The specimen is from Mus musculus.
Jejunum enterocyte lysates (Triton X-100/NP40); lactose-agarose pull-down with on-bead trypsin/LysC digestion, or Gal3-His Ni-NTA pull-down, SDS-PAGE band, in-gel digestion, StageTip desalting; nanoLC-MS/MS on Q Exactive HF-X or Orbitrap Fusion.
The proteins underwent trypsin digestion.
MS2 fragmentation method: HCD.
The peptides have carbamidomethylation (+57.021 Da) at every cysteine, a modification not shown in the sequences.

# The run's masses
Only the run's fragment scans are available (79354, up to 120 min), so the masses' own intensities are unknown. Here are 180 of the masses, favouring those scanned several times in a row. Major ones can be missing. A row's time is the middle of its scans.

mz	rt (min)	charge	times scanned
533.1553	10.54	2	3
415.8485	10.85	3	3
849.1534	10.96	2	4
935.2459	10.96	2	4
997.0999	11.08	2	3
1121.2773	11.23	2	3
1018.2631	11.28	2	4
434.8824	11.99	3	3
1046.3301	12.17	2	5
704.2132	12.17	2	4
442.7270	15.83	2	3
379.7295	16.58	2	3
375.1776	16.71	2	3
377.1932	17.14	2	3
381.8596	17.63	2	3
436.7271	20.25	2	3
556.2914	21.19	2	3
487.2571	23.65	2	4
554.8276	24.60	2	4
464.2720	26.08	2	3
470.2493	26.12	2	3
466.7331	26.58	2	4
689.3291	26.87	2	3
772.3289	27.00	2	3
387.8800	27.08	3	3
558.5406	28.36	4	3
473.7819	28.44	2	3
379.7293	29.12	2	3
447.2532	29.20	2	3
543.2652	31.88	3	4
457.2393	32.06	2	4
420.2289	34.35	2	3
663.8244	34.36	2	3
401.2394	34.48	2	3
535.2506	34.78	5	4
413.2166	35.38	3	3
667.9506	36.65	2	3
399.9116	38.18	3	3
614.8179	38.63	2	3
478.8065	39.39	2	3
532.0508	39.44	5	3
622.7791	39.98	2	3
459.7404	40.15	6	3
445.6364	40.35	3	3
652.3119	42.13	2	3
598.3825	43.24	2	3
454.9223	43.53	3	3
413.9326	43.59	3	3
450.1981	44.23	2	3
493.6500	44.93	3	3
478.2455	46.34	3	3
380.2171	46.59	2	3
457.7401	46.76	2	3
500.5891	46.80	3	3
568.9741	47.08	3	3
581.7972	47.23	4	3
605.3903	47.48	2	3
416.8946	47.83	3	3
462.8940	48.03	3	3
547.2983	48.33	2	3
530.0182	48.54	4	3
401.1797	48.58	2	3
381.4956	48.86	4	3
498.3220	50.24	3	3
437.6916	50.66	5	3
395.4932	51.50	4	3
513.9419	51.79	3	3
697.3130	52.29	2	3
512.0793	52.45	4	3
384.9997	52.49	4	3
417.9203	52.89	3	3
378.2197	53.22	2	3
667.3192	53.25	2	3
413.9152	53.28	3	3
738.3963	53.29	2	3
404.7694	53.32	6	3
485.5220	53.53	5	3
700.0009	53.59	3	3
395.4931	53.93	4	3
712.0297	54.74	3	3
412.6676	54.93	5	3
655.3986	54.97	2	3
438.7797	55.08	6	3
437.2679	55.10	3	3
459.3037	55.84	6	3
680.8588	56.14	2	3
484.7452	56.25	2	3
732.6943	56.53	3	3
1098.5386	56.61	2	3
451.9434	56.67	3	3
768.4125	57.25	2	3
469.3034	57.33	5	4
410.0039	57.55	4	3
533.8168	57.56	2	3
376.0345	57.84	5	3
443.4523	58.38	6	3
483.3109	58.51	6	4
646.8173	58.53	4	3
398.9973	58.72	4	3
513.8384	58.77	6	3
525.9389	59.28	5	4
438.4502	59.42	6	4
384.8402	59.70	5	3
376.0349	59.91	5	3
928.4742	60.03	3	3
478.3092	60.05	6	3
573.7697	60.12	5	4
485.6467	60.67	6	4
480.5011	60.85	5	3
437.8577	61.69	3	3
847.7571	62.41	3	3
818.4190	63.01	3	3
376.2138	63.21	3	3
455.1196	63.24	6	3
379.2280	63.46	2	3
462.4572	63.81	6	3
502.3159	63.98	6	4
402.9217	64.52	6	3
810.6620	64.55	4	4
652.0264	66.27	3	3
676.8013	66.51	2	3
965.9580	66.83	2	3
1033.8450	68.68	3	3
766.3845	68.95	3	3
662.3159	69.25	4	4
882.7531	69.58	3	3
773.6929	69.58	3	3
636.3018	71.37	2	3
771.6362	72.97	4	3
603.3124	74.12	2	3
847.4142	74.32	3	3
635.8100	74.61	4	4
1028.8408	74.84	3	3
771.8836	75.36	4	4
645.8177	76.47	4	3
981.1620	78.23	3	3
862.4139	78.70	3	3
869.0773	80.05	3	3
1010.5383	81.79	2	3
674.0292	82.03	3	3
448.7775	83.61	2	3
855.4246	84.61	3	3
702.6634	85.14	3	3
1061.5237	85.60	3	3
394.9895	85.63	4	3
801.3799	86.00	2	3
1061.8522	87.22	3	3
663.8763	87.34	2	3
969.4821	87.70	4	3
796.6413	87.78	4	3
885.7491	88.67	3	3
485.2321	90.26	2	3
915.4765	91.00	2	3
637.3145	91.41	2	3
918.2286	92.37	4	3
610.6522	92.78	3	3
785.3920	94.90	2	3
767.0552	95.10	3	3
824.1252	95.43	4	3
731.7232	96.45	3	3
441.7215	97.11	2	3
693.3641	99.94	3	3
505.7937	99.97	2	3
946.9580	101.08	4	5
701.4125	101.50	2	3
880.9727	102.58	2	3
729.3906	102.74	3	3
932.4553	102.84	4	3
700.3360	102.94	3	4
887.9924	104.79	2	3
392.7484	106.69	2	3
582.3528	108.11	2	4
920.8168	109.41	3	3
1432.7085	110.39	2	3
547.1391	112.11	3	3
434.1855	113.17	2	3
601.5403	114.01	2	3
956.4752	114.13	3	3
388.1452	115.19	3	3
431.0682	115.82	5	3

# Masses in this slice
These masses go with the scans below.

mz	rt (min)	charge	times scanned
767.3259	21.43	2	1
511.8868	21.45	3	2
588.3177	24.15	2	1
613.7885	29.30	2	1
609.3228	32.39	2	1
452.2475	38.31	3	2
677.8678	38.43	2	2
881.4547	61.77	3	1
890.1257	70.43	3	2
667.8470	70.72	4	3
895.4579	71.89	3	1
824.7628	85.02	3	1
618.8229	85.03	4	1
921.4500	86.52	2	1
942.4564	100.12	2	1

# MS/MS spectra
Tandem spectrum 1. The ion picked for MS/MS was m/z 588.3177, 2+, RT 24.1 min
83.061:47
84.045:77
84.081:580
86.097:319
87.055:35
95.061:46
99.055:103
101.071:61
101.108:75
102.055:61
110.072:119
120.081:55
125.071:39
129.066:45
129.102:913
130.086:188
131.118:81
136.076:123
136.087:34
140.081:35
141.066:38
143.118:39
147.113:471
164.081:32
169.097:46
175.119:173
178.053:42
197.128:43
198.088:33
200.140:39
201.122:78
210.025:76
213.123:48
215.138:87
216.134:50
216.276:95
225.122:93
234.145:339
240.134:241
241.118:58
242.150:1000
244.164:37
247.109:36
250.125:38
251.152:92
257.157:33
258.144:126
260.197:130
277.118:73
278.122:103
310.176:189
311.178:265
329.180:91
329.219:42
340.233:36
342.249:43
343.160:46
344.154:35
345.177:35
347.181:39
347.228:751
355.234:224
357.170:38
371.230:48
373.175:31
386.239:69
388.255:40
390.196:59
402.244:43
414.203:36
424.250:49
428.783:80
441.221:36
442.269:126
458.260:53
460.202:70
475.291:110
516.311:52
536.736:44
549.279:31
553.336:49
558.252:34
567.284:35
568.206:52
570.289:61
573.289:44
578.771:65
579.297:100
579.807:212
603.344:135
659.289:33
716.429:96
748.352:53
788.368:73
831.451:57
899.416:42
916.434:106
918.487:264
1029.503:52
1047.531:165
Likeliest peptide: KESDLSGAQIK
Estimated confidence: near certain
Assignments: 84.05 imm. E-H2O, 84.08 imm. K-NH3, 86.10 imm. L/I, 101.07 imm. Q, 101.11 a1+, 102.06 imm. E, 129.10 y1-H2O+, 130.09 y1-NH3+, 147.11 y1+, 240.13 b2-H2O+, 241.12 b2-NH3+, 258.14 b2+, 260.20 y2+, 329.18 int(LSGA), 344.15 int(SGAQ), 345.18 b3+, 371.23 y3-NH3+, 388.26 y3+, 442.27 y4-NH3+, 460.20 b4+, 516.31 y5+, 573.29 b5+, 579.81 precursor-NH3++, 603.34 y6+, 716.43 y7+, 788.37 b8+, 831.45 y8+, 899.42 b9-NH3+, 916.43 b9+, 918.49 y9+, 1047.53 y10+

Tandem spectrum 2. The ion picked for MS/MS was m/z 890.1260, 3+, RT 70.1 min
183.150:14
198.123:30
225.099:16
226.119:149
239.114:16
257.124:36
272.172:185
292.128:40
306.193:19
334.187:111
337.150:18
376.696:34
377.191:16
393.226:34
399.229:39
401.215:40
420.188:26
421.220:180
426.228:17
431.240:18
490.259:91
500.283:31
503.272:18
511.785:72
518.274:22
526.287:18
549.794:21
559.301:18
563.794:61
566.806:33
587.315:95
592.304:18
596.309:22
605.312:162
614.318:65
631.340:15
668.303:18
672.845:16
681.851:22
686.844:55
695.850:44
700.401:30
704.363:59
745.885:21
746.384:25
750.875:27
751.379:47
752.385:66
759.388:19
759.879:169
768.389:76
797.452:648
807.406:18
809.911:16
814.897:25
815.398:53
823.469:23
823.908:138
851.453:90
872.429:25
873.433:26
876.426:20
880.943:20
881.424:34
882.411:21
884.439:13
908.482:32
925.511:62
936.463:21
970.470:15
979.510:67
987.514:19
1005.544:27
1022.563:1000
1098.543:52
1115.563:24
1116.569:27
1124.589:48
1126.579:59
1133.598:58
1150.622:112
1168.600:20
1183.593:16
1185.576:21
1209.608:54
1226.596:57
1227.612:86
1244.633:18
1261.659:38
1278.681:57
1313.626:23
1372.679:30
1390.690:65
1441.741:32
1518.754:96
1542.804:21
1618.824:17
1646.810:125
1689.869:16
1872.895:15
Likeliest peptide: [Delta:H(2)C(2)]-LGHSPPHVQFTYQQPQPLSVEPR
Estimated confidence: very likely
Assignments: 198.12 int(QP-CO), 225.10 int(HS), 226.12 int(QP), 257.12 int(QQ), 272.17 y2+, 292.13 int(YQ), 306.19 a3+, 334.19 b3+, 376.70 b7++, 393.23 a4+, 399.23 y7++, 401.22 y3+, 420.19 int(YQQ), 421.22 b4+, 426.23 b8++, 431.24 int(PPHV), 490.26 b9++, 500.28 y4+, 503.27 y9-NH3++, 511.79 y9++, 518.27 b5+, 526.29 int(PLSVE), 559.30 int(PPHVQ), 563.79 b10++, 566.81 y10-H2O++, 587.32 y5+, 605.31 b11-H2O++, 614.32 b11++, 686.84 b12-H2O++, 695.85 b12++, 700.40 y6+, 750.88 b13-H2O++, 751.38 b13-H2O++ iso1, 752.39 b7+, 759.88 b13++, 797.45 y7+, 814.90 b14-H2O++, 815.40 b14-NH3++, 823.91 b14++, 851.45 b8+, 872.43 b15++, 908.48 y8-NH3+, 925.51 y8+, 936.46 b16++, 979.51 b9+, 1005.54 y9-NH3+, 1022.56 y9+, 1124.59 y19++, 1126.58 b10+, 1133.60 y10-NH3+, 1150.62 y10+, 1209.61 b11-H2O+, 1261.66 y11-NH3+, 1278.68 y11+, 1372.68 b12-H2O+, 1390.69 b12+, 1441.74 y12+, 1518.75 b13+, 1542.80 y13+, 1618.82 a14+, 1646.81 b14+, 1689.87 y14+

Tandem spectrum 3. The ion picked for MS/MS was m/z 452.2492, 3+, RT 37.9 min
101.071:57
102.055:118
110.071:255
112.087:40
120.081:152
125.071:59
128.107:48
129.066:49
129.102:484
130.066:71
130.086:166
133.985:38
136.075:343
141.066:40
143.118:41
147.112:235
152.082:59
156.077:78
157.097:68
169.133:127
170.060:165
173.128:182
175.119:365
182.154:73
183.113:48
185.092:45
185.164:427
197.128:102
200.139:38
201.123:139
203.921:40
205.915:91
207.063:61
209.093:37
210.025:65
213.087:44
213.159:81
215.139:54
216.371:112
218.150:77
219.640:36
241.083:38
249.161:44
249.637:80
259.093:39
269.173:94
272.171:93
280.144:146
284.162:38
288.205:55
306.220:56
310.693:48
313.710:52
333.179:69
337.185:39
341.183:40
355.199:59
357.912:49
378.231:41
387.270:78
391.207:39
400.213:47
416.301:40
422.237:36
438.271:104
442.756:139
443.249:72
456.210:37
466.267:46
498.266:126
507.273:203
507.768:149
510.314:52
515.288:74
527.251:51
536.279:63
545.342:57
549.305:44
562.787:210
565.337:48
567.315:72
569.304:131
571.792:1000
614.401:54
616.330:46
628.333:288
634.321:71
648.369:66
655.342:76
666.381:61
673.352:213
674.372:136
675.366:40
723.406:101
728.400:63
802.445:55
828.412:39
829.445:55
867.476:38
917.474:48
Likeliest peptide: VIEEEEVVRPR
Estimated confidence: near certain
Assignments: 102.06 imm. E, 112.09 imm. R-NH3, 175.12 y1+, 185.16 a2+, 213.16 b2+, 272.17 y2+, 313.71 y5++, 378.23 y6++, 442.76 y7++, 498.27 y8-H2O++, 507.27 y8++, 510.31 y4-NH3+, 562.79 y9-H2O++, 571.79 y9++, 628.33 y10++, 828.41 b7+, 867.48 y7-NH3+

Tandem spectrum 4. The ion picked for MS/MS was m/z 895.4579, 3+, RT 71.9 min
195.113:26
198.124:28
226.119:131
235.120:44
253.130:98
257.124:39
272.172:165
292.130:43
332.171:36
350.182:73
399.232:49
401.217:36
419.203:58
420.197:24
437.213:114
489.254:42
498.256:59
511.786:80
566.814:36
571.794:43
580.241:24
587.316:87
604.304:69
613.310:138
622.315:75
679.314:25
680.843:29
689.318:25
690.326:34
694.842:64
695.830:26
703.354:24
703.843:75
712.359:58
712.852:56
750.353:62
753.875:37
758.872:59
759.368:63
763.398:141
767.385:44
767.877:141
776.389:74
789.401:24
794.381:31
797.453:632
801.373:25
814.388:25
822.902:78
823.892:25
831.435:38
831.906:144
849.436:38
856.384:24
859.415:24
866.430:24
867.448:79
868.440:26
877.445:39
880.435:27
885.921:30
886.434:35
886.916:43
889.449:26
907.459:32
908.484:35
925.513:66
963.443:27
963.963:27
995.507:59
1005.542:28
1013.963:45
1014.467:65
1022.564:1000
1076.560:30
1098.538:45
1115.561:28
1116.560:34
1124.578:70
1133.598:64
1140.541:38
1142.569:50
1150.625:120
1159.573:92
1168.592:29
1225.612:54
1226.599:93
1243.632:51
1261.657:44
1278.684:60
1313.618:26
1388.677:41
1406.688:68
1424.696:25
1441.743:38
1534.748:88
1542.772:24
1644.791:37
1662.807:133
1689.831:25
Against scan 2, the neutral mass is about 16.00 Da heavier. Recurring here: that scan's y7++, y8+, y9+, y9++, y10+, y11+, y12+ and y19++. Moved by the same mass, divided by the ion's charge: scan 2's b3+ to 350.18, b4+ to 437.21, b8+ to 867.45, b9+ to 995.51, b9++ to 498.26.
Likeliest peptide: [Acetyl]-LGHSPPHVQFTYQQPQPLSVEPR
Estimated confidence: likely
Assignments: 195.11 b2-H2O+, 198.12 int(QP-CO), 226.12 int(QP), 235.12 int(PH), 257.12 int(QQ), 272.17 y2+, 292.13 int(YQ), 332.17 b3-H2O+, 350.18 b3+, 399.23 y7++, 401.22 y3+, 419.20 b4-H2O+, 437.21 b4+, 489.25 b9-H2O++, 498.26 b9++, 511.79 y9++, 566.81 y10-H2O++, 571.79 b10++, 587.32 y5+, 613.31 b6-H2O+, 622.32 b11++, 694.84 b12-H2O++, 703.84 b12++, 758.87 b13-H2O++, 759.37 b13-NH3++, 767.88 b13++, 797.45 y7+, 822.90 b14-H2O++, 831.91 b14++, 849.44 b8-H2O+, 867.45 b8+, 880.44 b15++, 889.45 precursor-H2O+++, 908.48 y8-NH3+, 925.51 y8+, 995.51 b9+, 1005.54 y9-NH3+, 1022.56 y9+, 1124.58 y19++, 1133.60 y10-NH3+, 1142.57 b10+, 1150.63 y10+, 1159.57 y20-NH3++, 1225.61 b11-H2O+, 1226.60 b11-NH3+, 1243.63 b11+, 1261.66 y11-NH3+, 1278.68 y11+, 1388.68 b12-H2O+, 1406.69 b12+, 1441.74 y12+, 1534.75 b13+, 1644.79 b14-H2O+, 1662.81 b14+

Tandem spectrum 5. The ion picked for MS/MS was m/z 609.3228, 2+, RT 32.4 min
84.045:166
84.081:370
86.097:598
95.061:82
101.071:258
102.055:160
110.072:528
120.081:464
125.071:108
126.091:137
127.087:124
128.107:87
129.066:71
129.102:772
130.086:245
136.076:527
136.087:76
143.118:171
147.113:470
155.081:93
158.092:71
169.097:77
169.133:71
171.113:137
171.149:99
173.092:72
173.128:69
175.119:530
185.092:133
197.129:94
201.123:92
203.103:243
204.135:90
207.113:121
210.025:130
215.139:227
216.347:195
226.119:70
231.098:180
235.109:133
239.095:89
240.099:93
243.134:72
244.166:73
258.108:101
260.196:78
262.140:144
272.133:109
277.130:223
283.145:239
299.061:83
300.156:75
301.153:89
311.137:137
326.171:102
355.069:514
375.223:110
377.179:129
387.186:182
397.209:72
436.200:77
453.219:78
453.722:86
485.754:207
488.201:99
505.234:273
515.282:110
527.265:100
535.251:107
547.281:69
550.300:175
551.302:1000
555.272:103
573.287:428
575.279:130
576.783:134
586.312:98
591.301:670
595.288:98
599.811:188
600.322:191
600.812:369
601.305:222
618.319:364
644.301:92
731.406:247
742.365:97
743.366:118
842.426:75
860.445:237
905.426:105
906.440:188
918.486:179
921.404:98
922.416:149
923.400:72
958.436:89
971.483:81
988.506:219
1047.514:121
Likeliest peptide: no peptide assigned

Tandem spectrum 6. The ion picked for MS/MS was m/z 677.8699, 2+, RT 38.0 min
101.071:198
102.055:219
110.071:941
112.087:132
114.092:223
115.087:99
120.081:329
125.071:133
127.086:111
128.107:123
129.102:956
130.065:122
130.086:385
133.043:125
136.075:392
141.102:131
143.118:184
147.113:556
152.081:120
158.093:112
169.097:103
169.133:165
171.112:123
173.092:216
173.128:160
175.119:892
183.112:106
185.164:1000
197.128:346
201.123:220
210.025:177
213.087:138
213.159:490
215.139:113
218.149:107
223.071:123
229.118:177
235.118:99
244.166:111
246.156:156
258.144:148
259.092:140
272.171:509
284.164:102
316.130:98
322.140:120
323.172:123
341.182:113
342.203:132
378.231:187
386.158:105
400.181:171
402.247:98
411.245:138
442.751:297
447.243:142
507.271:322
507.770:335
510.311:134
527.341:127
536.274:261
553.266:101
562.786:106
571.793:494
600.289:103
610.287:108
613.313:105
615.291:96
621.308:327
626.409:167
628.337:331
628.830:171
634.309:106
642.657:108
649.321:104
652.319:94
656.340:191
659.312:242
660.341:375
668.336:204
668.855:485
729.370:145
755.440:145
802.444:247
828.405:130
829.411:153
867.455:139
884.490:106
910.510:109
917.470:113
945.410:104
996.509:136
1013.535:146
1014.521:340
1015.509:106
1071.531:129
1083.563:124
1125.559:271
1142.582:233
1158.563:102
The same neutral mass as scan 3, at another charge and at about the same time. Shared peaks include that scan's b7+, y1+, y2+, y6++, y7++, y8++, y9++ and y10++.
Likeliest peptide: VIEEEEVVRPR
Estimated confidence: near certain
Assignments: 102.06 imm. E, 112.09 imm. R-NH3, 158.09 y1-NH3+, 175.12 y1+, 185.16 a2+, 213.16 b2+, 272.17 y2+, 342.20 b3+, 378.23 y6++, 411.25 y3-NH3+, 442.75 y7++, 507.27 y8++, 507.77 y8++ iso1, 510.31 y4-NH3+, 527.34 y4+, 562.79 y9-H2O++, 571.79 y9++, 600.29 b5+, 626.41 y5+, 628.34 y10++, 668.86 precursor-H2O++, 755.44 y6+, 828.41 b7+, 867.46 y7-NH3+, 884.49 y7+, 996.51 y8-NH3+, 1013.54 y8+, 1083.56 b9+, 1125.56 y9-NH3+, 1142.58 y9+

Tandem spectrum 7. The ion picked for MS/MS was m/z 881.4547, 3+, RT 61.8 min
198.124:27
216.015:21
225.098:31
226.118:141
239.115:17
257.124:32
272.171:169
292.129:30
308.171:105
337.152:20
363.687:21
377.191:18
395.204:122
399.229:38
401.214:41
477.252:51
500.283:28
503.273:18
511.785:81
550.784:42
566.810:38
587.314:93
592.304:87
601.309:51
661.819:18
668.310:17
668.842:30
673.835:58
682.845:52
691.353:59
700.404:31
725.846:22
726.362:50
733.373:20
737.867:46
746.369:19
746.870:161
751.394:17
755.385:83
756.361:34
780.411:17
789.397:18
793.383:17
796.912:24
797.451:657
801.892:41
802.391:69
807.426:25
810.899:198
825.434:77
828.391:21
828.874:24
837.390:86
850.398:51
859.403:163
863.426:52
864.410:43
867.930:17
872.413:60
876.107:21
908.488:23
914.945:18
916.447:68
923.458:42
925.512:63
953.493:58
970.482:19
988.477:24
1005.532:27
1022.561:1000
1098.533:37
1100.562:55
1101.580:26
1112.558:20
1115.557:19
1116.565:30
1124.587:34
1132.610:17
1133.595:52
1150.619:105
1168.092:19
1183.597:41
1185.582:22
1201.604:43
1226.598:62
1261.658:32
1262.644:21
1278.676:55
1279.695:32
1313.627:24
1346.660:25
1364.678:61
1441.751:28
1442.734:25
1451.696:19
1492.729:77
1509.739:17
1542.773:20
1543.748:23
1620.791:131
Against scan 2, this peptide measures about 26.01 Da lighter. Shared peaks include scan 2's y7++, y8+, y9+, y9++, y10+, y11+, y12+ and y19++. Shifted by that mass, divided by the ion's charge: scan 2's b3+ to 308.17, b4+ to 395.20, b7+ to 726.36, b7++ to 363.69, b8+ to 825.43.
Likeliest peptide: LGHSPPHVQFTYQQPQPLSVEPR
Estimated confidence: near certain
Assignments: 198.12 int(QP-CO), 225.10 int(HS), 226.12 int(QP), 257.12 int(QQ), 272.17 y2+, 292.13 int(YQ), 308.17 b3+, 363.69 b7++, 377.19 b4-H2O+, 395.20 b4+, 399.23 y7++, 401.21 y3+, 477.25 b9++, 500.28 y4+, 503.27 y9-NH3++, 511.79 y9++, 550.78 b10++, 566.81 y10-H2O++, 587.31 y5+, 592.30 b11-H2O++, 601.31 b11++, 673.84 b12-H2O++, 682.85 b12++, 700.40 y6+, 726.36 b7+, 737.87 b13-H2O++, 746.87 b13++, 797.45 y7+, 801.89 b14-H2O++, 802.39 b14-NH3++, 807.43 b8-H2O+, 810.90 b14++, 825.43 b8+, 908.49 y8-NH3+, 914.95 b16-NH3++, 923.46 b16++, 925.51 y8+, 953.49 b9+, 1005.53 y9-NH3+, 1022.56 y9+, 1100.56 b10+, 1112.56 b20-H2O++, 1124.59 y19++, 1132.61 y10-H2O+, 1133.60 y10-NH3+, 1150.62 y10+, 1168.09 y20++, 1183.60 b11-H2O+, 1201.60 b11+, 1261.66 y11-NH3+, 1278.68 y11+, 1346.66 b12-H2O+, 1364.68 b12+, 1441.75 y12+, 1492.73 b13+, 1620.79 b14+

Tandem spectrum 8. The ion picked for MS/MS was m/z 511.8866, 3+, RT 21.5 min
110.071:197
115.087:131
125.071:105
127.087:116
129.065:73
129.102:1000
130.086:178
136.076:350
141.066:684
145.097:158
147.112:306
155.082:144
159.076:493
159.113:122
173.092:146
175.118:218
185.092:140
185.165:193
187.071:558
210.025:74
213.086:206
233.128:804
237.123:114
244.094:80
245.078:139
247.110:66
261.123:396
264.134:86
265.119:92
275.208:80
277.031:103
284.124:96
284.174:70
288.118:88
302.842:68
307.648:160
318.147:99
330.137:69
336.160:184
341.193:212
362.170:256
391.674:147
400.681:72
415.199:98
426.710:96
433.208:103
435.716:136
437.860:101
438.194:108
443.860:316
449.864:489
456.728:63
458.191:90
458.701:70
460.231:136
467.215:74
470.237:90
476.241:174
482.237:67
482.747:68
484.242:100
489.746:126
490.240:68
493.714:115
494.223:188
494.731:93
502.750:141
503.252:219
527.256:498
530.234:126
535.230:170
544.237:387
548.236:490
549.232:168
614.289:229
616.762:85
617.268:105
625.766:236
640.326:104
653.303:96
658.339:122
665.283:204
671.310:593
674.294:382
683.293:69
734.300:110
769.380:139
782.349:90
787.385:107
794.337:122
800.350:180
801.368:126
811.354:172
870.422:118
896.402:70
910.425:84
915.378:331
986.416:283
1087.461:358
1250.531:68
Likeliest peptide: ADPYTADEGSGEGHK
Estimated confidence: near certain
Assignments: 110.07 imm. H, 129.10 y1-H2O+, 130.09 y1-NH3+, 136.08 imm. Y, 145.10 int(TA-CO), 147.11 y1+, 155.08 int(TA-H2O), 159.08 a2+, 173.09 int(TA), 185.09 int(DP-CO), 187.07 b2+, 213.09 int(DP), 233.13 int(PY-CO), 237.12 int(YT-CO), 244.09 int(GEG), 245.08 int(DE), 247.11 int(YT-H2O), 261.12 int(PY), 264.13 y5++, 265.12 int(YT), 284.12 b3+, 284.17 y2+, 288.12 int(TAD), 307.65 y6++, 336.16 y7++, 341.19 y3+, 362.17 int(PYT), 391.67 y8-H2O++, 400.68 y8++, 433.21 int(PYTA), 449.86 y13+++, 458.19 y9++, 470.24 y4+, 493.71 y10++, 527.26 y5+, 535.23 y11-H2O++, 544.24 y11++, 548.24 b5+, 614.29 y6+, 616.76 y12-H2O++, 617.27 y12-H2O++ iso1, 625.77 y12++, 653.30 y7-H2O+, 665.28 y13-H2O++, 671.31 y7+, 674.29 y13++, 734.30 b7+, 782.35 y8-H2O+, 800.35 y8+, 915.38 y9+, 986.42 y10+, 1087.46 y11+, 1250.53 y12+

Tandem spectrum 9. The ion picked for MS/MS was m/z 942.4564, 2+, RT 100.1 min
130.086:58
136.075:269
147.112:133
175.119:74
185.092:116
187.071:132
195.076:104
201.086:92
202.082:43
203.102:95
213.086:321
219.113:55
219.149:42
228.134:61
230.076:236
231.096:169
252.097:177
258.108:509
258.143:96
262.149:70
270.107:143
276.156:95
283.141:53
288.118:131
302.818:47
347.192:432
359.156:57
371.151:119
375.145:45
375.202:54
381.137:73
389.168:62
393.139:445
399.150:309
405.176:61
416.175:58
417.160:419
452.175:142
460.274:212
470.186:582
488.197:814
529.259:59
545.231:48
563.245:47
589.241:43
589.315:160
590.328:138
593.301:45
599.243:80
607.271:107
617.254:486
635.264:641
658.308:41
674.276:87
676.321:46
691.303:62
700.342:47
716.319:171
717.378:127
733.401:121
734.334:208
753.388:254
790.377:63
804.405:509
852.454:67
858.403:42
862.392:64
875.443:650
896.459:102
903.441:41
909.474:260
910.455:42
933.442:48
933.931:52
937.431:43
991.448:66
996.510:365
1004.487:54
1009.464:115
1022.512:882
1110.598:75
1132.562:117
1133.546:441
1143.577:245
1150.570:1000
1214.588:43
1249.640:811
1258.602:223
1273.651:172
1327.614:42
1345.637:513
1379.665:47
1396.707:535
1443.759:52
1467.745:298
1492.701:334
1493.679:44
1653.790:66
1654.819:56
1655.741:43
Likeliest peptide: [Acetyl]-STGEAFVQFASQEIAEK
Estimated confidence: likely
Assignments: 130.09 y1-NH3+, 147.11 y1+, 187.07 int(GE), 201.09 int(EA), 203.10 a2+, 213.09 b2-H2O+, 219.11 int(AF), 228.13 int(VQ), 231.10 b2+, 258.11 int(QE), 258.14 y2-H2O+, 270.11 b3-H2O+, 276.16 y2+, 288.12 b3+, 347.19 y3+, 359.16 int(TGEA), 375.20 int(FVQ), 389.17 a4+, 399.15 b4-H2O+, 405.18 int(GEAF), 416.18 int(ASQE), 417.16 b4+, 460.27 y4+, 470.19 b5-H2O+, 488.20 b5+, 589.32 y5+, 607.27 a6+, 617.25 b6-H2O+, 635.26 b6+, 700.34 y6-NH3+, 716.32 b7-H2O+, 717.38 y6+, 734.33 b7+, 790.38 y14-NH3++, 804.41 y7+, 862.39 b8+, 875.44 y8+, 933.44 precursor-H2O++, 933.93 precursor-NH3++, 991.45 b9-H2O+, 1009.46 b9+, 1022.51 y9+, 1132.56 y10-H2O+, 1133.55 y10-NH3+, 1150.57 y10+, 1249.64 y11+, 1396.71 y12+, 1467.75 y13+

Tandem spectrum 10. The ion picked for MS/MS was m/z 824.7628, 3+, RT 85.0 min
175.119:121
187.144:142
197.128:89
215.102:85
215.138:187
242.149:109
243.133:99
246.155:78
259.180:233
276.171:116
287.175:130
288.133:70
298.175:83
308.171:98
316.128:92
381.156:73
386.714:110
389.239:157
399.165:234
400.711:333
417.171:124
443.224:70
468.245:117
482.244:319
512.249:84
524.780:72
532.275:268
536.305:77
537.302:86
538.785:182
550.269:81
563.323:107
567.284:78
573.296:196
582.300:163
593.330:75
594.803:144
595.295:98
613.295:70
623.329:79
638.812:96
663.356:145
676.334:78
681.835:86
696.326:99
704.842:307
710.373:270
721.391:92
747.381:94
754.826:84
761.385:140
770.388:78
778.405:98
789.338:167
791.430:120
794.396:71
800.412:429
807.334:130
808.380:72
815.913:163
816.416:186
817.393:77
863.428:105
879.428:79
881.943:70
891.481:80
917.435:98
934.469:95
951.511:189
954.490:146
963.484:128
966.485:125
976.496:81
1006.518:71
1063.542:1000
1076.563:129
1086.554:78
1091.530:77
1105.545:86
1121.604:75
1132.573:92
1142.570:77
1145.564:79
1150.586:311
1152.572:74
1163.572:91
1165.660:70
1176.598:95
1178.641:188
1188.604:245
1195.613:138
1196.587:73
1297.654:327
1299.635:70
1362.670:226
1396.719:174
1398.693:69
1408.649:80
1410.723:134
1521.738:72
Likeliest peptide: LGHNQLHYLSMGGLQISSFKLE
Estimated confidence: near certain
Assignments: 243.13 y2-H2O+, 308.17 b3+, 389.24 y3+, 400.71 b7++, 482.24 b8++, 536.31 y4+, 538.79 b9++, 550.27 b5+, 573.30 b10-H2O++, 582.30 b10++, 623.33 y5+, 638.81 b11-H2O++, 663.36 b6+, 676.33 b12++, 696.33 b13-NH3++, 704.84 b13++, 710.37 y6+, 761.39 b14++, 800.41 b7+, 816.42 b15-H2O++, 881.94 b16++, 951.51 y8+, 963.48 b8+, 1076.56 b9+, 1121.60 y10+, 1142.57 y20-H2O++, 1145.56 b10-H2O+, 1178.64 y11+, 1396.72 y13+, 1521.74 b14+

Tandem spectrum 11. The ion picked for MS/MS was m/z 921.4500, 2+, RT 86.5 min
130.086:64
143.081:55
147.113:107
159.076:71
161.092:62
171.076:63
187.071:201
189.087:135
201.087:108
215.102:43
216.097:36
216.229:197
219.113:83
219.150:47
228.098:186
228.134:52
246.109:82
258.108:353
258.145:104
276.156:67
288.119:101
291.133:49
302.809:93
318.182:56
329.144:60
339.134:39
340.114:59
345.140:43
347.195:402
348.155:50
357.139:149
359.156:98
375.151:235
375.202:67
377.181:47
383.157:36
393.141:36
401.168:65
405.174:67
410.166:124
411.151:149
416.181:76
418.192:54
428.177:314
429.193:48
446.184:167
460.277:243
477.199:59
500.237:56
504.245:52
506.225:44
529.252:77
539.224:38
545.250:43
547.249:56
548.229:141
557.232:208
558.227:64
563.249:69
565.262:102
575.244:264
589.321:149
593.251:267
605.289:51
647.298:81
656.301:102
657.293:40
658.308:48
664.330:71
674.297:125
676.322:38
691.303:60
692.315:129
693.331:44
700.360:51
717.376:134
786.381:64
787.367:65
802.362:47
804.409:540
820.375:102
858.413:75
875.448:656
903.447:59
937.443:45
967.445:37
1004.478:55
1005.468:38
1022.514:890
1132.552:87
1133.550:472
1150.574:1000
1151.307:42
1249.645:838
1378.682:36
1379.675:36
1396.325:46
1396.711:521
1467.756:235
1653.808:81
Likeliest peptide: STGEAFVQFASQEIAEK
Estimated confidence: near certain
Assignments: 130.09 y1-NH3+, 147.11 y1+, 159.08 int(TG), 161.09 a2+, 171.08 b2-H2O+, 187.07 int(GE), 189.09 b2+, 201.09 int(EA), 216.10 int(SQ), 219.11 int(AF), 228.10 b3-H2O+, 228.13 int(VQ), 246.11 b3+, 258.11 int(QE), 258.15 y2-H2O+, 276.16 y2+, 288.12 int(TGE), 318.18 int(AFV), 345.14 int(SQE), 347.20 y3+, 348.16 int(EAF), 357.14 b4-H2O+, 359.16 int(TGEA), 375.15 b4+, 375.20 int(FVQ), 405.17 int(GEAF), 418.19 a5+, 428.18 b5-H2O+, 446.18 b5+, 460.28 y4+, 565.26 a6+, 575.24 b6-H2O+, 589.32 y5+, 593.25 b6+, 664.33 a7+, 692.32 b7+, 700.36 y6-NH3+, 717.38 y6+, 802.36 b8-H2O+, 804.41 y7+, 820.38 b8+, 858.41 y8-NH3+, 875.45 y8+, 967.45 b9+, 1022.51 y9+, 1132.55 y10-H2O+, 1133.55 y10-NH3+, 1150.57 y10+, 1249.65 y11+, 1378.68 y12-H2O+, 1379.68 y12-NH3+, 1396.71 y12+, 1467.76 y13+, 1653.81 y15+

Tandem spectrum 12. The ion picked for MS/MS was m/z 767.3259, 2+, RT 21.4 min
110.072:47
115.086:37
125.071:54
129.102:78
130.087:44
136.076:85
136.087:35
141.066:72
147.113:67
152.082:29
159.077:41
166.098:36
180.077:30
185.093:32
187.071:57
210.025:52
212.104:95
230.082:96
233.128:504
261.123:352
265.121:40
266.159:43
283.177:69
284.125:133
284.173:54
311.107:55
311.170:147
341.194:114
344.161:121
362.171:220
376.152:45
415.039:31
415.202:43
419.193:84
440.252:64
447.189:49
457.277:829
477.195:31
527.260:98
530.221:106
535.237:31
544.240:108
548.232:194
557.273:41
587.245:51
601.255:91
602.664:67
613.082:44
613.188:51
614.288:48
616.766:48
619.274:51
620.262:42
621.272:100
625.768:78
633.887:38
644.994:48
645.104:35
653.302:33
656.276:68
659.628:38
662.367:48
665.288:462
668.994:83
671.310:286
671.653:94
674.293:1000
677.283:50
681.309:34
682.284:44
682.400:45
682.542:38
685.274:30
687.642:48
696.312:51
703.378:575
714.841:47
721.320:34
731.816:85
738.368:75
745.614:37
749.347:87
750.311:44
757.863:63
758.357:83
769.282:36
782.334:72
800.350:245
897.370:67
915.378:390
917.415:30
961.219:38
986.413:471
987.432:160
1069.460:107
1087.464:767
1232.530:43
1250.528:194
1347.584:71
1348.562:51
The same neutral mass as scan 8, in a different charge state and at about the same time. Shared peaks include that scan's y8+, y9+, y10+, y11+, y11++, y12+, y12++ and y13++.
Likeliest peptide: ADPYTADEGSGEGHK
Estimated confidence: near certain
Assignments: 110.07 imm. H, 129.10 y1-H2O+, 130.09 y1-NH3+, 136.08 imm. Y, 147.11 y1+, 159.08 a2+, 187.07 b2+, 233.13 int(PY-CO), 261.12 int(PY), 266.16 y2-H2O+, 284.13 b3+, 284.17 y2+, 341.19 y3+, 344.16 int(PYT-H2O), 362.17 int(PYT), 376.15 int(DPY), 419.19 a4+, 447.19 b4+, 477.20 int(DPYT), 527.26 y5+, 530.22 b5-H2O+, 535.24 y11-H2O++, 544.24 y11++, 548.23 b5+, 601.26 b6-H2O+, 614.29 y6+, 616.77 y12-H2O++, 619.27 b6+, 625.77 y12++, 653.30 y7-H2O+, 665.29 y13-H2O++, 671.31 y7+, 674.29 y13++, 685.27 b14-H2O++, 731.82 y14++, 782.33 y8-H2O+, 800.35 y8+, 897.37 y9-H2O+, 915.38 y9+, 986.41 y10+, 1069.46 y11-H2O+, 1087.46 y11+, 1232.53 y12-H2O+, 1250.53 y12+, 1347.58 y13+

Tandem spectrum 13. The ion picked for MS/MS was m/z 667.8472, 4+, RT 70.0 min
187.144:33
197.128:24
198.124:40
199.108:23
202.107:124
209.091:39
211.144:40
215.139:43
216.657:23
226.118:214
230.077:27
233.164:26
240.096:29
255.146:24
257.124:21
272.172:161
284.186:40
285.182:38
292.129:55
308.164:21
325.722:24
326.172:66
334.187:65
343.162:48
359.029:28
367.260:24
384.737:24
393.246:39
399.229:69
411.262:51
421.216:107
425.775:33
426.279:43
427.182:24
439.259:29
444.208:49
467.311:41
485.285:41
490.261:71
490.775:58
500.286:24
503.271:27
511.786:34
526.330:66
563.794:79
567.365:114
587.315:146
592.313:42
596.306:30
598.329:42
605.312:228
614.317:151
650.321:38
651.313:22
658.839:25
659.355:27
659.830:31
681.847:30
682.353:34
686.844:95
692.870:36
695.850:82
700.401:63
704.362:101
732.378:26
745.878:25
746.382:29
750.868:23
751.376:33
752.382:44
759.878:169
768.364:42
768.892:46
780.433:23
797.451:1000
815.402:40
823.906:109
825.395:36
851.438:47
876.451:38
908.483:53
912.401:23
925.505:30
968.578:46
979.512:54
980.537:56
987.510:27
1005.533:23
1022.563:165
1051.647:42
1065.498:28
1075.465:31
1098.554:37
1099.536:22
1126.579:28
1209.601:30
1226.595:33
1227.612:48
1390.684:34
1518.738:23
Same neutral mass as scan 2, in a different charge state and at about the same time. The peaks in common include scan 2's y4+, y5+, y6+, y7+, y7++, y8+, y9+ and y9++.
Likeliest peptide: [Delta:H(2)C(2)]-LGHSPPHVQFTYQQPQPLSVEPR
Estimated confidence: likely
Assignments: 197.13 b2+, 198.12 int(QP-CO), 202.11 b4-H2O++, 211.14 int(PL), 226.12 int(QP), 255.15 y2-NH3+, 257.12 int(QQ), 272.17 y2+, 292.13 int(YQ), 308.16 b6++, 326.17 int(VEP), 334.19 b3+, 399.23 y7++, 421.22 b4+, 490.26 b9++, 500.29 y4+, 503.27 y9-NH3++, 511.79 y9++, 563.79 b10++, 587.32 y5+, 605.31 b11-H2O++, 614.32 b11++, 686.84 b12-H2O++, 695.85 b12++, 700.40 y6+, 750.87 b13-H2O++, 751.38 b13-H2O++ iso1, 752.38 b7+, 759.88 b13++, 780.43 y7-NH3+, 797.45 y7+, 815.40 b14-NH3++, 823.91 b14++, 908.48 y8-NH3+, 925.51 y8+, 979.51 b9+, 1005.53 y9-NH3+, 1022.56 y9+, 1126.58 b10+, 1227.61 b11+, 1390.68 b12+, 1518.74 b13+

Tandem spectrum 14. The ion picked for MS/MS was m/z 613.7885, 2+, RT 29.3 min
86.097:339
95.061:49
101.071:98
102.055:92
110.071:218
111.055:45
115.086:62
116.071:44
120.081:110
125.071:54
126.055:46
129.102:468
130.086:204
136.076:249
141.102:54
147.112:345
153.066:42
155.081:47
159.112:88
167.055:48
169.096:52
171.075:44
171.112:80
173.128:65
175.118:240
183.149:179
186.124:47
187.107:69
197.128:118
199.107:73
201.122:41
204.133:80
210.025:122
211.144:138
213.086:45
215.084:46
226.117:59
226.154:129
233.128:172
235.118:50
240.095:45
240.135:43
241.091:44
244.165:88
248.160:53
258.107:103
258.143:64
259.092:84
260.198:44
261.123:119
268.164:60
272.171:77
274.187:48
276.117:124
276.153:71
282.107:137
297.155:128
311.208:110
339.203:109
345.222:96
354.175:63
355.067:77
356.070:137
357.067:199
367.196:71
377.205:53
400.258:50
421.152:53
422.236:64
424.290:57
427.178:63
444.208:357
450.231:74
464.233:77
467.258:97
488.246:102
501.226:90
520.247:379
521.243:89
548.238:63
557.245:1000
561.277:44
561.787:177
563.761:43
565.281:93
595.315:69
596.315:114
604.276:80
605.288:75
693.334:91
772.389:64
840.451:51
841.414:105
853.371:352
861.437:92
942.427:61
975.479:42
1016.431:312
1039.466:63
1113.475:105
Likeliest peptide: LPYCQTSTEK
Estimated confidence: near certain
Assignments: 86.10 imm. L/I, 101.07 imm. Q, 102.06 imm. E, 129.10 y1-H2O+, 130.09 y1-NH3+, 136.08 imm. Y, 147.11 y1+, 183.15 a2+, 211.14 b2+, 258.14 y2-H2O+, 276.15 y2+, 377.21 y3+, 421.15 int(PYC), 464.23 y4+, 548.24 y9-H2O++, 557.25 y9++, 565.28 y5+, 693.33 y6+, 853.37 y7+, 1016.43 y8+, 1113.48 y9+

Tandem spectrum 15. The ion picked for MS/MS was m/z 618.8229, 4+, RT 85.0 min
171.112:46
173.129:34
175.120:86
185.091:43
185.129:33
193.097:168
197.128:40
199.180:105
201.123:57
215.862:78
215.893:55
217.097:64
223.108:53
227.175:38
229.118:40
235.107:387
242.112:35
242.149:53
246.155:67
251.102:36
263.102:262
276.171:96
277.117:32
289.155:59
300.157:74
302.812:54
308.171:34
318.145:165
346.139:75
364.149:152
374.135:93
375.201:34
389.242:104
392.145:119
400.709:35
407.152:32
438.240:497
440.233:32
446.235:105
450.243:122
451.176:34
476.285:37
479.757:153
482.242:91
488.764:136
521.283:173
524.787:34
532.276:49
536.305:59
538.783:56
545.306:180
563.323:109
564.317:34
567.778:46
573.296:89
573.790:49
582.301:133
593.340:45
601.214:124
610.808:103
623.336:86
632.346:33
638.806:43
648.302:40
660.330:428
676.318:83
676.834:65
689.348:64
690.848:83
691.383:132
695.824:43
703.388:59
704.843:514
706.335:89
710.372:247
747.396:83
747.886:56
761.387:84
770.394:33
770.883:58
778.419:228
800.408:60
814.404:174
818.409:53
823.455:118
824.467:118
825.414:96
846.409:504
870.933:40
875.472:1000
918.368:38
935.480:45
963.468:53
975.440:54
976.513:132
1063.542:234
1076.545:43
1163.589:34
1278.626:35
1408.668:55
Same neutral mass as scan 10, in a different charge state and at about the same time. Shared peaks include scan 10's b9++, b10++, b13++, b14++, y3+, y4+, y5+ and y6+.
Likeliest peptide: LGHNQLHYLSMGGLQISSFKLE
Estimated confidence: near certain
Assignments: 171.11 b2+, 308.17 b3+, 389.24 y3+, 400.71 b7++, 482.24 b8++, 536.31 y4+, 538.78 b9++, 573.30 b10-H2O++, 573.79 b10-NH3++, 582.30 b10++, 623.34 y5+, 638.81 b11-H2O++, 695.82 b13-H2O++, 704.84 b13++, 710.37 y6+, 761.39 b14++, 800.41 b7+, 823.46 y7+, 825.41 b15++, 935.48 a8+, 963.47 b8+, 1076.55 b9+, 1163.59 b10+, 1408.67 b13+
Further peaks fit a co-eluting peptide: DFTPSGIAGAFR (2+, m/z 619.81): 175.12 y1+, 263.10 b2+, 364.15 b3+, 450.24 y4+, 521.28 y5+, 691.38 y7+, 778.42 y8+, 875.47 y9+, 976.51 y10+

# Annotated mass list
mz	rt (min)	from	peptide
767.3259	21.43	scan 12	ADPYTADEGSGEGHK
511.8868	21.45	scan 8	ADPYTADEGSGEGHK
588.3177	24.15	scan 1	KESDLSGAQIK
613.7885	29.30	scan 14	LPYCQTSTEK
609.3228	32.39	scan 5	unlabelled
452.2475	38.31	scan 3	VIEEEEVVRPR
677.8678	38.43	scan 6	VIEEEEVVRPR
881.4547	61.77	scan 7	LGHSPPHVQFTYQQPQPLSVEPR
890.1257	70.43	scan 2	[Delta:H(2)C(2)]-LGHSPPHVQFTYQQPQPLSVEPR
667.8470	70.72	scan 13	[Delta:H(2)C(2)]-LGHSPPHVQFTYQQPQPLSVEPR (uncertain)
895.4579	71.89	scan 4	[Acetyl]-LGHSPPHVQFTYQQPQPLSVEPR (uncertain)
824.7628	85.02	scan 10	LGHNQLHYLSMGGLQISSFKLE
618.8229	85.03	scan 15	LGHNQLHYLSMGGLQISSFKLE
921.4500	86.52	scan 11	STGEAFVQFASQEIAEK
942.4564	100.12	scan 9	[Acetyl]-STGEAFVQFASQEIAEK (uncertain)